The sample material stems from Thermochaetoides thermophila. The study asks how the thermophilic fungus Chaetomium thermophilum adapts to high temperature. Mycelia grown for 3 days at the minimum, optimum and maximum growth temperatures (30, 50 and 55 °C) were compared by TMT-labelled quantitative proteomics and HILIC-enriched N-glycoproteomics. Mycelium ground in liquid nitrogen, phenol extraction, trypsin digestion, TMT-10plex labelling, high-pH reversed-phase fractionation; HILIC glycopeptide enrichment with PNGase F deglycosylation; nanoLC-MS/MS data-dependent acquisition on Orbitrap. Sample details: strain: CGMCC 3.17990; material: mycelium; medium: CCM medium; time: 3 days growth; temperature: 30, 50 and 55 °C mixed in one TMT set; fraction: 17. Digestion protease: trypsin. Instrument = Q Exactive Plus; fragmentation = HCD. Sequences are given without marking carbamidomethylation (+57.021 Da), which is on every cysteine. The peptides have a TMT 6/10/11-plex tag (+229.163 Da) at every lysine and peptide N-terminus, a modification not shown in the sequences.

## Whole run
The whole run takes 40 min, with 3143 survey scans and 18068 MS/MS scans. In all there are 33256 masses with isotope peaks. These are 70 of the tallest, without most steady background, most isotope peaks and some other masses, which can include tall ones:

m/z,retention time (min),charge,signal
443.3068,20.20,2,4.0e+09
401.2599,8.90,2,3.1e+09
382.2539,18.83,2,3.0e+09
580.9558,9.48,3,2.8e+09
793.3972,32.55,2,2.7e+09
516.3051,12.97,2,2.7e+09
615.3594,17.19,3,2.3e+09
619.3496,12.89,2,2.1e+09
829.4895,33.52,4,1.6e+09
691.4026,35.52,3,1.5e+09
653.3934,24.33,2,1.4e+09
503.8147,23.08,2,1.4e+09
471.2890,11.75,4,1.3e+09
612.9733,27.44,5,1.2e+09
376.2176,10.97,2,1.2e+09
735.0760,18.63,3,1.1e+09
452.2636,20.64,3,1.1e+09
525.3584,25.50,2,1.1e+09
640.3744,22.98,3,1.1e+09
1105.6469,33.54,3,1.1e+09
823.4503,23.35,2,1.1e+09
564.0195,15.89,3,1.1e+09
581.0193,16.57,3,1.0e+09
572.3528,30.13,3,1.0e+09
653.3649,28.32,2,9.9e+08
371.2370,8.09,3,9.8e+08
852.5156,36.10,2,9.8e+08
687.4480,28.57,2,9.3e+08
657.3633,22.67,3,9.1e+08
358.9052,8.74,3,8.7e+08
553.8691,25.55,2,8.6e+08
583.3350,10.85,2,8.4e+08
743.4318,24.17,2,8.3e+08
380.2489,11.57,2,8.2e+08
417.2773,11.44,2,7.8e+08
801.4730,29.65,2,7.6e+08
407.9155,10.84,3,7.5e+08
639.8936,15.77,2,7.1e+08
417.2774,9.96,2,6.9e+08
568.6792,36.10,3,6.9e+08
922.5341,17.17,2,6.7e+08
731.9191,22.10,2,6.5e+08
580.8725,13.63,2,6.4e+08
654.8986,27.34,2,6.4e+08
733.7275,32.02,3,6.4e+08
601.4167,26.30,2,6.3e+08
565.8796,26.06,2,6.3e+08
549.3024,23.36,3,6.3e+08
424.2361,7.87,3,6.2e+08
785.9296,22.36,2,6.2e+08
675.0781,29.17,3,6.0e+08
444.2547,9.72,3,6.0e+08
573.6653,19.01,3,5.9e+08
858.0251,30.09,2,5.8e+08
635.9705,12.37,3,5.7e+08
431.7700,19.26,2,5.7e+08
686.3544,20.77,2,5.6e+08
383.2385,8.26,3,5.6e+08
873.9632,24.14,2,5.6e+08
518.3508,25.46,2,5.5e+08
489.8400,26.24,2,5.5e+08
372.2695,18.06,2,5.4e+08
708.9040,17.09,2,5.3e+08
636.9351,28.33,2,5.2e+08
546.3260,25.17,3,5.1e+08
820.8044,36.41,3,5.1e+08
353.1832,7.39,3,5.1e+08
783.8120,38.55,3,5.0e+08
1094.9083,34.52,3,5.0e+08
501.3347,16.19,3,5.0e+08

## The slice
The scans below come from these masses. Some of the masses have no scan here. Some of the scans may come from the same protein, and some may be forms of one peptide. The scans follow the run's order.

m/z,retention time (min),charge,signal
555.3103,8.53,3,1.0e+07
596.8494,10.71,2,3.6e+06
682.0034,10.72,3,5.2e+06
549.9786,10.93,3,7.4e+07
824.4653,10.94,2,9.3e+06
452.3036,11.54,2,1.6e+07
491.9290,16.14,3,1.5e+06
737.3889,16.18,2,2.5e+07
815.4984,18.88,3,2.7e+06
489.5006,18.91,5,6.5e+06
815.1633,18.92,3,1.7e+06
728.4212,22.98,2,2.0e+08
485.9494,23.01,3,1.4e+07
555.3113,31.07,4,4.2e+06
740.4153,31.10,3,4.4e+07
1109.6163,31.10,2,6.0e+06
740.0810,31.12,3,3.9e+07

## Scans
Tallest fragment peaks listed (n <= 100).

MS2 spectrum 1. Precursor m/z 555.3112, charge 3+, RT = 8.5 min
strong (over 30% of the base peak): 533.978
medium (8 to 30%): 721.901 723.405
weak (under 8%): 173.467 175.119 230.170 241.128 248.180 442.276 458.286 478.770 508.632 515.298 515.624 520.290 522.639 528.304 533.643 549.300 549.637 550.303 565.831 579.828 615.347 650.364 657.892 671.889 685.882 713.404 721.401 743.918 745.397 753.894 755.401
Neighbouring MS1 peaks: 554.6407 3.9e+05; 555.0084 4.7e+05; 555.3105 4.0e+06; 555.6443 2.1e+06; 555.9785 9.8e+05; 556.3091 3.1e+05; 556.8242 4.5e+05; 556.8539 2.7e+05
Best match: AQKENEAIM(+15.99)R [0.90]
Ion assignments: 533.978 is p-CH4SO 3+, 615.347 is b7 2+, 579.828 is b6 2+, 671.889 is b8 2+, 175.119 is y1, 230.170 is cleaved tag, 549.637 is p-NH3 3+, 458.286 is b4 2+, 442.276 is y4-CH4SO

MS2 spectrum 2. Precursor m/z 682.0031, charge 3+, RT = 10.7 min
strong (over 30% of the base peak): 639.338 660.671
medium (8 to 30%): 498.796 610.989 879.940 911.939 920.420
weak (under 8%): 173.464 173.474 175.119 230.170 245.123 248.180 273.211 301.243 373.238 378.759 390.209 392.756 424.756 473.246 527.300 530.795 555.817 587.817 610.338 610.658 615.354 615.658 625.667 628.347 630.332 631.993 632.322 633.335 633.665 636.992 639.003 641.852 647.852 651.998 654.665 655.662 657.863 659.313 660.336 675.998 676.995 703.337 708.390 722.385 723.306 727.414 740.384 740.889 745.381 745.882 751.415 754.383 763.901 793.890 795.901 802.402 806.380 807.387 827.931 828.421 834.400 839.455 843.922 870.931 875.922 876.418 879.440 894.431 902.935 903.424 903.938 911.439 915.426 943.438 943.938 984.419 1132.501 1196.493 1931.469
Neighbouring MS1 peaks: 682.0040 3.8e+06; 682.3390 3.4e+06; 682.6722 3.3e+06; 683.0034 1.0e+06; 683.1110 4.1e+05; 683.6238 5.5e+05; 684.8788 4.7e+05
Best match: M(+15.99)NKPDNFGEM(+15.99)QSR [0.90]
Ion assignments: 660.671 is p-CH4SO 3+, 920.420 is y8-CH4SO, 230.170 is cleaved tag, 530.795 is b5 2+, 1132.501 is y10-CH4SO, 984.419 is y8, 175.119 is y1, 754.383 is b9 2+, 802.402 is y12-CH4SO 2+, 424.756 is b3 2+, 659.313 is y6-CH4SO, 473.246 is y4-CH4SO, 1196.493 is y10, 587.817 is b6 2+, 834.400 is y12 2+, 745.882 is b9-H2O 2+ isotope, 806.380 is y7-CH4SO, 723.306 is y6, 745.381 is b9-H2O 2+, 675.998 is p-H2O 3+, 245.123 is y2-NH3, 390.209 is y3

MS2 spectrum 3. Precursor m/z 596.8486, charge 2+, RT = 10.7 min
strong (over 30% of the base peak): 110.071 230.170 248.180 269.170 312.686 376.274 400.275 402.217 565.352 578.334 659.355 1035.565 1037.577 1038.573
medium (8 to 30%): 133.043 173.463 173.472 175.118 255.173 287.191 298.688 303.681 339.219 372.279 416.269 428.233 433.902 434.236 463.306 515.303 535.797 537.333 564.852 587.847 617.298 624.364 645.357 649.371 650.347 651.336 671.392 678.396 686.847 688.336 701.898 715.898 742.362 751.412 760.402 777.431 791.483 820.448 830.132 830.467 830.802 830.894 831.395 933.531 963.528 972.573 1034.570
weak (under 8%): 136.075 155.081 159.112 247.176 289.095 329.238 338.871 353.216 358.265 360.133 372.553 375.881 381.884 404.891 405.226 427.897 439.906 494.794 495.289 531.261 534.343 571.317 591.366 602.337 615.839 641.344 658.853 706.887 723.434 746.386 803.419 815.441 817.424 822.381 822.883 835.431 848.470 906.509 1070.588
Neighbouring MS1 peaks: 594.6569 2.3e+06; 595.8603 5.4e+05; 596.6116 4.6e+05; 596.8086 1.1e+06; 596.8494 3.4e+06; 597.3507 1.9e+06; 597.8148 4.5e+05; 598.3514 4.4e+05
Best match: GDISGSAK [0.90]
Ion assignments: 230.170 is cleaved tag, 659.355 is b5, 402.217 is b2, 376.274 is y1, 791.483 is y6, 678.396 is y5, 587.847 is p-H2O 2+, 287.191 is b1, 515.303 is b3, 817.424 is b7, 591.366 is y4, 602.337 is b4, 534.343 is y3, 641.344 is b5-H2O, 358.265 is y1-H2O, 746.386 is b6, 906.509 is y7

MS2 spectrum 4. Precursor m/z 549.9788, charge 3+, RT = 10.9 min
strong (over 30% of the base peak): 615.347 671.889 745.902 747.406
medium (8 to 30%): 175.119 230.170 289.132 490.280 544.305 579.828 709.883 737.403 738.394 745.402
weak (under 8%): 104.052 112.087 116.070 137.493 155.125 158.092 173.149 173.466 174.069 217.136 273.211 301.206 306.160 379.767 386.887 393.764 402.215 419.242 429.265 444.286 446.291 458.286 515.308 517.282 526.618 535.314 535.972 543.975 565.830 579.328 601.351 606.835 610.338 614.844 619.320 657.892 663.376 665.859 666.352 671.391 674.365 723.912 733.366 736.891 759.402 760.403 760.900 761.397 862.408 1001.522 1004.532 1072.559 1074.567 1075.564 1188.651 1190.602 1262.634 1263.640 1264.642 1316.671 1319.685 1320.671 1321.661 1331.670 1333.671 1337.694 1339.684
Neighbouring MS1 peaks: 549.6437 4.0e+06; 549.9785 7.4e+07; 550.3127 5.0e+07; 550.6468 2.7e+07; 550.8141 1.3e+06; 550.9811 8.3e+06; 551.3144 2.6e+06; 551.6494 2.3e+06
Against scan 1, the neutral mass is about 16.00 Da lighter. Recurring here: scan 1's b4 2+, b6 2+, b7 2+, b8 2+ and y1.
Best match: AQKENEAIMR [0.99]
Ion assignments: 615.347 is b7 2+, 671.889 is b8 2+, 579.828 is b6 2+, 175.119 is y1, 737.403 is b9 2+, 230.170 is cleaved tag, 490.280 is y4, 544.305 is p-NH3 3+, 289.132 is y2-NH3, 674.365 is y9 2+, 458.286 is b4 2+, 515.308 is b5 2+, 733.366 is y6, 601.351 is int KEN, 301.206 is b1, 543.975 is p-H2O 3+, 610.338 is y8 2+, 393.764 is b3 2+, 862.408 is y7, 158.092 is y1-NH3, 273.211 is a1, 619.320 is y5, 429.265 is b2, 306.160 is y2, 112.087 is imm(R-NH3), 663.376 is b8-NH3 2+, 419.242 is y3, 606.835 is b7-NH3 2+, 104.052 is imm(M), 402.215 is y3-NH3

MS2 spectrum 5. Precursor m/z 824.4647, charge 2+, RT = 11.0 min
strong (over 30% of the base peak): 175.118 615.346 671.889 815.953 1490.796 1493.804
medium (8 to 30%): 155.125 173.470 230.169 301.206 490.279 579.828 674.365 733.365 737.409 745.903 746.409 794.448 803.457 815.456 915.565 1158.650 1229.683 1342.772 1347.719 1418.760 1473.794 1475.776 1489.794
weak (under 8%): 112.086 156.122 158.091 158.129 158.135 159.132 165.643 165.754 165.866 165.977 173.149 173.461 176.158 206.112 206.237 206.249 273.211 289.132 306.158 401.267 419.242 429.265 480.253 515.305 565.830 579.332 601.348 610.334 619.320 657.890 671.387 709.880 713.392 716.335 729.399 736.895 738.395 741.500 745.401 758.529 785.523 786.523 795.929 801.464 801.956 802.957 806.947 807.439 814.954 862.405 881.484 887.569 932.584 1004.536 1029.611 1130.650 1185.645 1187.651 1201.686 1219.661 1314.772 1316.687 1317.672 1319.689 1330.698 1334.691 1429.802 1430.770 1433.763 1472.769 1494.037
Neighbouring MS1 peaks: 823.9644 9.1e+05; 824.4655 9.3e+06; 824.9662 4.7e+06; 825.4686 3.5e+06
The same neutral mass as scan 4, at another charge and at about the same time. Shared peaks include scan 4's y2, y3, y4, y5, y6, y7, y8 2+ and y9 2+.
Best match: AQKENEAIMR [0.99]
Ion assignments: 815.953 is p-NH3 2+, 615.346 is b7 2+, 175.118 is y1, 671.889 is b8 2+, 490.279 is y4, 230.169 is cleaved tag, 815.456 is p-H2O 2+, 1158.650 is b6, 733.365 is y6, 737.409 is b9 2+, 1342.772 is b8, 915.565 is b4, 579.828 is b6 2+, 1229.683 is b7, 301.206 is b1, 674.365 is y9 2+, 1347.719 is y9, 862.405 is y7, 273.211 is a1, 306.158 is y2, 1130.650 is a6, 429.265 is b2, 786.523 is b3, 601.348 is int KEN, 1219.661 is y8, 1029.611 is b5, 716.335 is y6-NH3, 610.334 is y8 2+, 1314.772 is a8, 289.132 is y2-NH3, 619.320 is y5, 758.529 is a3, 419.242 is y3, 158.091 is y1-NH3, 1330.698 is y9-NH3, 1201.686 is a7, 515.305 is b5 2+, 112.086 is imm(R-NH3), 887.569 is a4, 401.267 is a2

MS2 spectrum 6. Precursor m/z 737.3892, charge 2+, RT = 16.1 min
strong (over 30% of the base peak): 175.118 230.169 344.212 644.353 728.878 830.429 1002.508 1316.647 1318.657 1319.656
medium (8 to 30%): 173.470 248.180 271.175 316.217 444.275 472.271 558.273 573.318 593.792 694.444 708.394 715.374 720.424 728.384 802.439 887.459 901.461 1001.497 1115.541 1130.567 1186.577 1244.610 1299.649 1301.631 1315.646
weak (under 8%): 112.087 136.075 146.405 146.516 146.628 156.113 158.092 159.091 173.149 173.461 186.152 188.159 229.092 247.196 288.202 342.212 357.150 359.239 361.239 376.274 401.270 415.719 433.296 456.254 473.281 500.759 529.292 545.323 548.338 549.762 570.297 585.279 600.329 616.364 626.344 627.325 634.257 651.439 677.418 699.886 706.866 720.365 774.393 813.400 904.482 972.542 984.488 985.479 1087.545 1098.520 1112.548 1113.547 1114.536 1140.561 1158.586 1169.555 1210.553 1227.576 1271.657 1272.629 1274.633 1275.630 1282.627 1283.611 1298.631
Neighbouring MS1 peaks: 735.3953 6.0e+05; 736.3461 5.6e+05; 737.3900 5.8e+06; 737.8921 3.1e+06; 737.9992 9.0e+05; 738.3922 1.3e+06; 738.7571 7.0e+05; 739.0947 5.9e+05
Best match: NQTAWGNNALR [0.99]
Ion assignments: 728.878 is p-NH3 2+, 644.353 is b4, 830.429 is b5, 175.118 is y1, 230.169 is cleaved tag, 1002.508 is y9, 344.212 is b1, 901.461 is y8, 1130.567 is y10, 573.318 is b3, 1186.577 is b9, 472.271 is b2, 728.384 is p-H2O 2+, 887.459 is b6, 1299.649 is b10, 1115.541 is b8, 1001.497 is b7, 444.275 is a2, 271.175 is y2-NH3, 802.439 is a5, 316.217 is a1, 813.400 is b5-NH3, 456.254 is y4-NH3, 545.323 is a3, 473.281 is y4, 158.092 is y1-NH3, 1113.547 is y10-NH3, 159.091 is imm(W), 616.364 is a4, 626.344 is b4-H2O, 288.202 is y2, 359.239 is y3, 1158.586 is a9, 1169.555 is b9-NH3, 1282.627 is b10-NH3, 570.297 is y5-NH3, 1271.657 is a10, 1112.548 is y10-H2O, 985.479 is y9-NH3, 1098.520 is b8-NH3, 415.719 is y7 2+, 1087.545 is a8, 342.212 is y3-NH3, 627.325 is b4-NH3, 357.150 is int GNNA, 229.092 is int NN, 112.087 is imm(R-NH3)

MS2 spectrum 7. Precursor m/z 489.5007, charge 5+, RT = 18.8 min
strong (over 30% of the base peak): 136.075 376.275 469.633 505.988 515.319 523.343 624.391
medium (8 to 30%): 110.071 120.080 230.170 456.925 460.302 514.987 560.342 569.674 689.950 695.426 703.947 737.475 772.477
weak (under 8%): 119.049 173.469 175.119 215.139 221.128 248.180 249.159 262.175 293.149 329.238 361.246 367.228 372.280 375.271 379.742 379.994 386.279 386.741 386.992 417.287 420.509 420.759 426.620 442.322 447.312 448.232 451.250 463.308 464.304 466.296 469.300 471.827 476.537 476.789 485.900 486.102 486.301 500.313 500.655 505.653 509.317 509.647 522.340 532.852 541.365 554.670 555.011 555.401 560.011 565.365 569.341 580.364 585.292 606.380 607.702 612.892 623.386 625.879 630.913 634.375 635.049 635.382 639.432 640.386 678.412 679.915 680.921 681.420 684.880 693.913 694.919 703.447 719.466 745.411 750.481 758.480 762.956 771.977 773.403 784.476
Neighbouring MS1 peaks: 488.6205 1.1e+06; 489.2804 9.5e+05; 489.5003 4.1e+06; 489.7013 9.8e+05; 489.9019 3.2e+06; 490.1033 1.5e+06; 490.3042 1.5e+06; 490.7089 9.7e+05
Best match: AKLPGRPVEHYLTFK [0.99]
Ion assignments: 515.319 is b10 3+, 136.075 is imm(Y), 624.391 is y3, 469.633 is b9 3+, 376.275 is y1, 523.343 is y2, 110.071 is imm(H), 703.947 is b9 2+, 772.477 is b10 2+, 569.674 is b11 3+, 230.170 is cleaved tag, 120.080 is imm(F), 737.475 is y4, 386.279 is b3 2+, 532.852 is b6-NH3 2+, 630.913 is b8-NH3 2+, 606.380 is y3-H2O, 426.620 is b8 3+, 361.246 is b6 3+, 719.466 is y4-H2O, 541.365 is b6 2+, 486.301 is p-H2O 5+ 2nd isotope, 262.175 is y2 2+, 485.900 is p-H2O 5+, 486.102 is p-H2O 5+ isotope, 215.139 is int LT, 639.432 is b8 2+

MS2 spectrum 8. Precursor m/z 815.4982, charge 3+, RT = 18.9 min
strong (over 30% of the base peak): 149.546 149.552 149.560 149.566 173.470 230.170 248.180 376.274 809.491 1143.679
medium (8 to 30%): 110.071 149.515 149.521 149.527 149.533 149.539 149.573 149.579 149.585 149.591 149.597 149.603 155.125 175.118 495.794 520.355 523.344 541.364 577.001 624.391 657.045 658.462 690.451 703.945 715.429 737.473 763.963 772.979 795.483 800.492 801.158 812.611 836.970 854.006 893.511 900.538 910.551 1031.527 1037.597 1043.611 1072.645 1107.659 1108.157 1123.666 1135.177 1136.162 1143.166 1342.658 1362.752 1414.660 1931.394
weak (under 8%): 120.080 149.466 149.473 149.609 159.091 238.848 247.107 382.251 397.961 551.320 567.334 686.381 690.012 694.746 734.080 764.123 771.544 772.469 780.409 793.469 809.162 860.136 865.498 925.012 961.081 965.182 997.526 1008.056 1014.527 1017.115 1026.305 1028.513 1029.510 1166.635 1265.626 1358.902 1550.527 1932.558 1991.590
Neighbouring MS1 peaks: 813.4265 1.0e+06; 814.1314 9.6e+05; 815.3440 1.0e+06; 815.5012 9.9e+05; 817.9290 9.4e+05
Best match: AKLPGRPVEHYLTFK at M+1 [0.99]
Ion assignments: 230.170 is cleaved tag, 809.491 is p-NH3 3+, 376.274 is y1, 703.945 is b9 2+, 836.970 is y12 2+, 624.391 is y3, 1037.597 is y6, 910.551 is b12 2+, 1362.752 is y9, 854.006 is b11 2+, 523.344 is y2, 737.473 is y4, 541.364 is b6 2+, 110.071 is imm(H), 900.538 is y5, 893.511 is y13 2+, 658.462 is b2, 763.963 is b10-NH3 2+, 809.162 is p-H2O 3+, 772.469 is b10 2+, 1166.635 is y7, 120.080 is imm(F), 771.544 is b3, 961.081 is b13 2+

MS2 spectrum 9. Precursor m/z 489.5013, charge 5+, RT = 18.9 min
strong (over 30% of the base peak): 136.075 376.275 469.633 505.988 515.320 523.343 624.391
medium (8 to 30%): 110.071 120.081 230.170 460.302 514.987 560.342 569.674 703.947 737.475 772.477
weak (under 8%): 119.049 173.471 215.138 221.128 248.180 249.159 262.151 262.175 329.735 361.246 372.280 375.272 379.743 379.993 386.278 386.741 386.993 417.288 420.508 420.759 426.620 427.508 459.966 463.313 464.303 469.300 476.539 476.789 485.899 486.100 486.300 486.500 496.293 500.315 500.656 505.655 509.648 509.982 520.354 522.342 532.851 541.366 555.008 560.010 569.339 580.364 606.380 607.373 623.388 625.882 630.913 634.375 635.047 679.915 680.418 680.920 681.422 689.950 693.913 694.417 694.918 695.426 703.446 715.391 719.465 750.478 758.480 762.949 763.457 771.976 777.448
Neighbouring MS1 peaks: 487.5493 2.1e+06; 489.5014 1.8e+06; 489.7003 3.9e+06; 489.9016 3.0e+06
Same precursor as scan 7 and at about the same time. Recurring here: that scan's b10 2+, b10 3+, b11 3+, y1, y2, y2 2+, y3 and y4.
Best match: AKLPGRPVEHYLTFK [0.99]
Ion assignments: 515.320 is b10 3+, 136.075 is imm(Y), 624.391 is y3, 469.633 is b9 3+, 523.343 is y2, 376.275 is y1, 703.947 is b9 2+, 110.071 is imm(H), 772.477 is b10 2+, 569.674 is b11 3+, 230.170 is cleaved tag, 120.081 is imm(F), 737.475 is y4, 386.278 is b3 2+, 606.380 is y3-H2O, 532.851 is b6-NH3 2+, 630.913 is b8-NH3 2+, 607.373 is b12 3+, 329.735 is b2 2+, 541.366 is b6 2+, 361.246 is b6 3+, 426.620 is b8 3+, 262.175 is y2 2+, 485.899 is p-H2O 5+, 719.465 is y4-H2O, 486.300 is p-NH3 5+ isotope, 486.500 is p-NH3 5+ 2nd isotope, 215.138 is int LT, 486.100 is p-NH3 5+, 463.313 is b5 2+

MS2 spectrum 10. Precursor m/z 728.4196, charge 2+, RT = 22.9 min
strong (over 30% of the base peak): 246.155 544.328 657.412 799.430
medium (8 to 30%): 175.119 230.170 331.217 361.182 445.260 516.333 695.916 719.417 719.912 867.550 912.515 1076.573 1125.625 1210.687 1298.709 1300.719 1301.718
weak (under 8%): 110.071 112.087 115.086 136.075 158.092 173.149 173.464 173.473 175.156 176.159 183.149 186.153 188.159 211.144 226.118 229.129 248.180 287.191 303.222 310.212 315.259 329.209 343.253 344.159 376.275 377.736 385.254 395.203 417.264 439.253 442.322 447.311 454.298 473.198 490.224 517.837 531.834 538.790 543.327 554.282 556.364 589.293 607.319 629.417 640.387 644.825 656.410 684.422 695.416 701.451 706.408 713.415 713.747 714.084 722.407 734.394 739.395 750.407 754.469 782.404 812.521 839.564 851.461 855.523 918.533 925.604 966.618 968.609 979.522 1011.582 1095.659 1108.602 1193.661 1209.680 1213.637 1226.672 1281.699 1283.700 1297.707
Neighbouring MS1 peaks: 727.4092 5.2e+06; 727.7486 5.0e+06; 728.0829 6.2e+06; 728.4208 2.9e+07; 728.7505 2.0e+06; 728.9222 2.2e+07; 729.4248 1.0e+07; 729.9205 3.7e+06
Best match: TNVIPIVEDAR [0.99]
Ion assignments: 246.155 is y2, 657.412 is b4, 544.328 is b3, 799.430 is y7, 230.170 is cleaved tag, 1210.687 is b9, 516.333 is a3, 175.119 is y1, 445.260 is b2, 912.515 is y8, 867.550 is b6, 719.912 is p-NH3 2+, 331.217 is b1, 1125.625 is y10, 719.417 is p-H2O 2+, 361.182 is y3, 629.417 is a4, 554.282 is int PIVED, 1011.582 is y9, 229.129 is y2-NH3, 966.618 is b7, 303.222 is a1, 158.092 is y1-NH3, 211.144 is int IP, 782.404 is y7-NH3, 1095.659 is b8, 589.293 is y5, 344.159 is y3-NH3, 310.212 is int VIP, 439.253 is int PIVE, 183.149 is int IP-CO, 417.264 is a2, 754.469 is b5, 473.198 is y4-NH3, 112.087 is imm(R-NH3), 490.224 is y4, 640.387 is b4-NH3, 1108.602 is y10-NH3, 1193.661 is b9-NH3

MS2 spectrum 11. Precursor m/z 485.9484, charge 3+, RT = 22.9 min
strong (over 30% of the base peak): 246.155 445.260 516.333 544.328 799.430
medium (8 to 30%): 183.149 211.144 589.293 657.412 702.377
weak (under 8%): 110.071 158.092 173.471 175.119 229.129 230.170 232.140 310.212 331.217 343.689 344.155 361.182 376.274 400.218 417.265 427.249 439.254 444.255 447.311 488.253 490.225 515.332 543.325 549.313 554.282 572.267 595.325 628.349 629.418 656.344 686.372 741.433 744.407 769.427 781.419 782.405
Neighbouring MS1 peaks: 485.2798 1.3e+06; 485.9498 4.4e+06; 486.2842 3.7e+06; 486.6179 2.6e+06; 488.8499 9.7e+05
The same neutral mass as scan 10, at another charge and at about the same time. Recurring here: scan 10's b3, b4, y1, y2, y3, y4, y5 and y7.
Best match: TNVIPIVEDAR [0.99]
Ion assignments: 544.328 is b3, 799.430 is y7, 445.260 is b2, 516.333 is a3, 246.155 is y2, 589.293 is y5, 657.412 is b4, 183.149 is int IP-CO, 702.377 is y6, 211.144 is int IP, 175.119 is y1, 490.225 is y4, 361.182 is y3, 400.218 is y7 2+, 782.405 is y7-NH3, 230.170 is cleaved tag, 629.418 is a4, 331.217 is b1, 310.212 is int VIP, 417.265 is a2, 554.282 is int PIVED, 158.092 is y1-NH3, 439.254 is int PIVE, 229.129 is y2-NH3, 781.419 is y7-H2O, 427.249 is b2-H2O, 344.155 is y3-NH3, 572.267 is y5-NH3

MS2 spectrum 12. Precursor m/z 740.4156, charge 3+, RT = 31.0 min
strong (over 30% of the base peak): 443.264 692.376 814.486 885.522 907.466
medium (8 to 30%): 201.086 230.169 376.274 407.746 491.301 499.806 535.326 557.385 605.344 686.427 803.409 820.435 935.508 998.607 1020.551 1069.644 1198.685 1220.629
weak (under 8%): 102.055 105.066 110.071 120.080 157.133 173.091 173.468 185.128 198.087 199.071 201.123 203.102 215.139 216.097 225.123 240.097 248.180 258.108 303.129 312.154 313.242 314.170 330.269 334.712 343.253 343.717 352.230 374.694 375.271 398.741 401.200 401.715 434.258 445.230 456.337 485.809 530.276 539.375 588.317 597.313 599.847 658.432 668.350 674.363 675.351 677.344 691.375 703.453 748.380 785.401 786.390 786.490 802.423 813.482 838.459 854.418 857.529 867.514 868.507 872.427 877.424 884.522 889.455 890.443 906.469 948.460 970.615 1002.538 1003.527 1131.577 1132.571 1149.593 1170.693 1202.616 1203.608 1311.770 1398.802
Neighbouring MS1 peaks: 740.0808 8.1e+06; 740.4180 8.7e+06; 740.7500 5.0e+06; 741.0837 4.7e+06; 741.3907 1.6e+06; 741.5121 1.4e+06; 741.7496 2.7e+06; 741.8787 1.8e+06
Best match: LLTEQAIAELSQSNDK at M+1 [0.99]
Ion assignments: 885.522 is b6, 692.376 is y4, 907.466 is y6, 814.486 is b5, 376.274 is y1, 998.607 is b7, 605.344 is y3, 1198.685 is b9, 820.435 is y5, 686.427 is b4, 230.169 is cleaved tag, 1069.644 is b8, 491.301 is y2, 201.086 is int AE, 803.409 is y5-NH3, 1020.551 is y7, 557.385 is b3, 1220.629 is y9, 890.443 is y6-NH3, 456.337 is b2, 1149.593 is y8, 216.097 is int SQ, 889.455 is y6-H2O, 314.170 is int IAE, 185.128 is int AI, 857.529 is a6, 675.351 is y4-NH3, 802.423 is y5-H2O, 343.253 is b1, 786.490 is a5, 1003.527 is y7-NH3, 1311.770 is b10, 539.375 is b3-H2O, 401.715 is y5-H2O 2+, 674.363 is y4-H2O, 588.317 is y3-NH3, 867.514 is b6-H2O, 157.133 is int AI-CO, 258.108 is int EQ, 201.123 is int LS, 1132.571 is y8-NH3, 1203.608 is y9-NH3, 1131.577 is y8-H2O, 970.615 is a7, 173.091 is int AE-CO, 1002.538 is y7-H2O, 240.097 is int EQ-H2O, 303.129 is int SQS, 198.087 is int SQ-H2O, 215.139 is int LT, 1202.616 is y9-H2O, 1398.802 is b11, 445.230 is y6-H2O 2+, 658.432 is a4, 401.200 is int AELS, 102.055 is imm(E), 1170.693 is a9

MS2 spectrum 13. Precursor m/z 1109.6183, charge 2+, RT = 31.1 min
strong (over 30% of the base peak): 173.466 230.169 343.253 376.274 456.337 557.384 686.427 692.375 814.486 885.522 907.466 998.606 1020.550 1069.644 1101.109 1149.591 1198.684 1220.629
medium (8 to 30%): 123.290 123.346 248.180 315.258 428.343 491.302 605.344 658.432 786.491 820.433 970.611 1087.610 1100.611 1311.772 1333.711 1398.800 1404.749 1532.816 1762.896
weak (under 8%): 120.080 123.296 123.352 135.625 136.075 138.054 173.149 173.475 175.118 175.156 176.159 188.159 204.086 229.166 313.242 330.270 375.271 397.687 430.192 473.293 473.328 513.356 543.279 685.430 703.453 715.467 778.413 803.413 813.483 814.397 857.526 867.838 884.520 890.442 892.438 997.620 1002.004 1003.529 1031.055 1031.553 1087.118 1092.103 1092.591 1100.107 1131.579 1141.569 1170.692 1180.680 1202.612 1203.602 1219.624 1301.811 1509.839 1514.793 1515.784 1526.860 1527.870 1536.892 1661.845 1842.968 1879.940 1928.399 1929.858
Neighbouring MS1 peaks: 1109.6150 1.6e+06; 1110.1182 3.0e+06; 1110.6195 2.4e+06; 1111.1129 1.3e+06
Best match: LLTEQAIAELSQSNDK [0.99]
Ion assignments: 376.274 is y1, 230.169 is cleaved tag, 885.522 is b6, 1101.109 is p-NH3 2+, 1220.629 is y9, 998.606 is b7, 814.486 is b5, 343.253 is b1, 907.466 is y6, 456.337 is b2, 686.427 is b4, 1198.684 is b9, 1020.550 is y7, 557.384 is b3, 1069.644 is b8, 1149.591 is y8, 692.375 is y4, 1333.711 is y10, 1100.611 is p-H2O 2+, 1404.749 is y11, 315.258 is a1, 1311.772 is b10, 820.433 is y5, 605.344 is y3, 1532.816 is y12, 786.491 is a5, 491.302 is y2, 1762.896 is y14, 1398.800 is b11, 428.343 is a2, 658.432 is a4, 970.611 is a7, 1661.845 is y13, 857.526 is a6, 1203.602 is y9-NH3, 1515.784 is y12-NH3, 1131.579 is y8-H2O, 1202.612 is y9-H2O, 1842.968 is b15, 803.413 is y5-NH3, 1170.692 is a9, 473.293 is y2-H2O, 1527.870 is b12 isotope, 1509.839 is b12-NH3, 890.442 is y6-NH3, 1514.793 is y12-H2O, 1526.860 is b12, 1003.529 is y7-NH3, 430.192 is int TEQA, 1180.680 is b9-H2O

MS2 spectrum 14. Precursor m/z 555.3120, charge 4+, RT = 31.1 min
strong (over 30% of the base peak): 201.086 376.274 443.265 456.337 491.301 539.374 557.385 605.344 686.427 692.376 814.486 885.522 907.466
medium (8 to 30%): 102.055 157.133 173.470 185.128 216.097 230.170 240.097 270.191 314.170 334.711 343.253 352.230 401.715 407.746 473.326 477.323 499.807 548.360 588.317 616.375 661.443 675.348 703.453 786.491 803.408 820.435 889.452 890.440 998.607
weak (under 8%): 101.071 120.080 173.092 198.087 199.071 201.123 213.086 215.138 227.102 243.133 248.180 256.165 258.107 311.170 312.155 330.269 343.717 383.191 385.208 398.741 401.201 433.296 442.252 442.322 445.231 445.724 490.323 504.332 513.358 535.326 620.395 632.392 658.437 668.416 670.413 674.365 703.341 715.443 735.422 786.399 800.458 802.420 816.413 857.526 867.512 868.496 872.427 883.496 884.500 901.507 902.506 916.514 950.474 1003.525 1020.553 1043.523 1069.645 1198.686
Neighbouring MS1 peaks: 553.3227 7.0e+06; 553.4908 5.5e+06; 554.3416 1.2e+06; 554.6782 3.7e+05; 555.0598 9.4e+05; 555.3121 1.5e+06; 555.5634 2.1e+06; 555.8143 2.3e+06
Same neutral mass as scan 13, at another charge and at about the same time. Shared peaks include scan 13's b9, y1, y2, y3, y4, y5, y6 and y7.
Best match: LLTEQAIAELSQSNDK [0.99]
Ion assignments: 885.522 is b6, 692.376 is y4, 376.274 is y1, 686.427 is b4, 814.486 is b5, 491.301 is y2, 605.344 is y3, 557.385 is b3, 907.466 is y6, 456.337 is b2, 539.374 is b3-H2O, 201.086 is int AE, 314.170 is int IAE, 230.170 is cleaved tag, 820.435 is y5, 803.408 is y5-NH3, 185.128 is int AI, 343.253 is b1, 890.440 is y6-NH3, 675.348 is y4-NH3, 998.607 is b7, 102.055 is imm(E), 216.097 is int SQ, 588.317 is y3-NH3, 157.133 is int AI-CO, 240.097 is int EQ-H2O, 401.715 is y5-H2O 2+, 889.452 is y6-H2O, 786.491 is a5, 1198.686 is b9, 1020.553 is y7, 173.092 is int AE-CO, 674.365 is y4-H2O, 868.496 is b6-NH3, 258.107 is int EQ, 658.437 is a4, 668.416 is b4-H2O, 101.071 is imm(Q), 401.201 is int AELS, 1069.645 is b8, 201.123 is int LS, 445.724 is y6-NH3 2+, 385.208 is int AIAE, 215.138 is int LT, 857.526 is a6, 198.087 is int SQ-H2O, 802.420 is y5-H2O, 243.133 is int EL, 867.512 is b6-H2O, 256.165 is int AIA, 445.231 is y6-H2O 2+, 1003.525 is y7-NH3

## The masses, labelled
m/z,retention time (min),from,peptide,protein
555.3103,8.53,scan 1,AQKENEAIM(+15.99)R,Ran-specific GTPase-activating protein 1-like protein (G0S6K6)
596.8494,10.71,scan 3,GDISGSAK,Ran-specific GTPase-activating protein 1-like protein (G0S6K6)
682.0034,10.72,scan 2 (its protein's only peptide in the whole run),M(+15.99)NKPDNFGEM(+15.99)QSR,Putative ER to golgi transport protein (G0SHR0) (rests on one peptide)
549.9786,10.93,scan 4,AQKENEAIMR,Ran-specific GTPase-activating protein 1-like protein (G0S6K6)
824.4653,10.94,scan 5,AQKENEAIMR,Ran-specific GTPase-activating protein 1-like protein (G0S6K6)
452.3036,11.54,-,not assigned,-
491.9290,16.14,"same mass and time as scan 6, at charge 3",NQTAWGNNALR,sphingolipid C(9)-methyltransferase (G0SFN1)
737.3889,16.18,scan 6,NQTAWGNNALR,sphingolipid C(9)-methyltransferase (G0SFN1)
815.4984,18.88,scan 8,AKLPGRPVEHYLTFK at M+1,sphingolipid C(9)-methyltransferase (G0SFN1)
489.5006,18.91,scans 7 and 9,AKLPGRPVEHYLTFK,sphingolipid C(9)-methyltransferase (G0SFN1)
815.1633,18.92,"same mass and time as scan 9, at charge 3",AKLPGRPVEHYLTFK,sphingolipid C(9)-methyltransferase (G0SFN1)
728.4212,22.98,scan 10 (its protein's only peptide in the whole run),TNVIPIVEDAR,rRNA 2'-O-methyltransferase fibrillarin (G0SGY2) (rests on one peptide)
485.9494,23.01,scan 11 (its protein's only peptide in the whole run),TNVIPIVEDAR,rRNA 2'-O-methyltransferase fibrillarin (G0SGY2) (rests on one peptide)
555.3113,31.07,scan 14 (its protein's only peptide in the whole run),LLTEQAIAELSQSNDK,Centromere-binding protein 1-like protein (G0S678) (rests on one peptide)
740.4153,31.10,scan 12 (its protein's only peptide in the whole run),LLTEQAIAELSQSNDK at M+1,Centromere-binding protein 1-like protein (G0S678) (rests on one peptide)
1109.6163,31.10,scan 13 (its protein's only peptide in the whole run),LLTEQAIAELSQSNDK,Centromere-binding protein 1-like protein (G0S678) (rests on one peptide)
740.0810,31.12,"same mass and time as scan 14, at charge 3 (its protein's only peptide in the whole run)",LLTEQAIAELSQSNDK,Centromere-binding protein 1-like protein (G0S678) (rests on one peptide)

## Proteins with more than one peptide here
- Scans 1, 3, 4 and 5: 2 peptides of Ran-specific GTPase-activating protein 1-like protein (CTHT_0026550, G0S6K6, Chaetomium thermophilum). These scans cover residues 40-47 and 209-218 of its 240 residues.
- Scans 6, 7, 8 and 9: 2 peptides of sphingolipid C(9)-methyltransferase (CTHT_0071450, G0SFN1, Chaetomium thermophilum). These scans cover residues 115-129 and 294-304 of its 527 residues.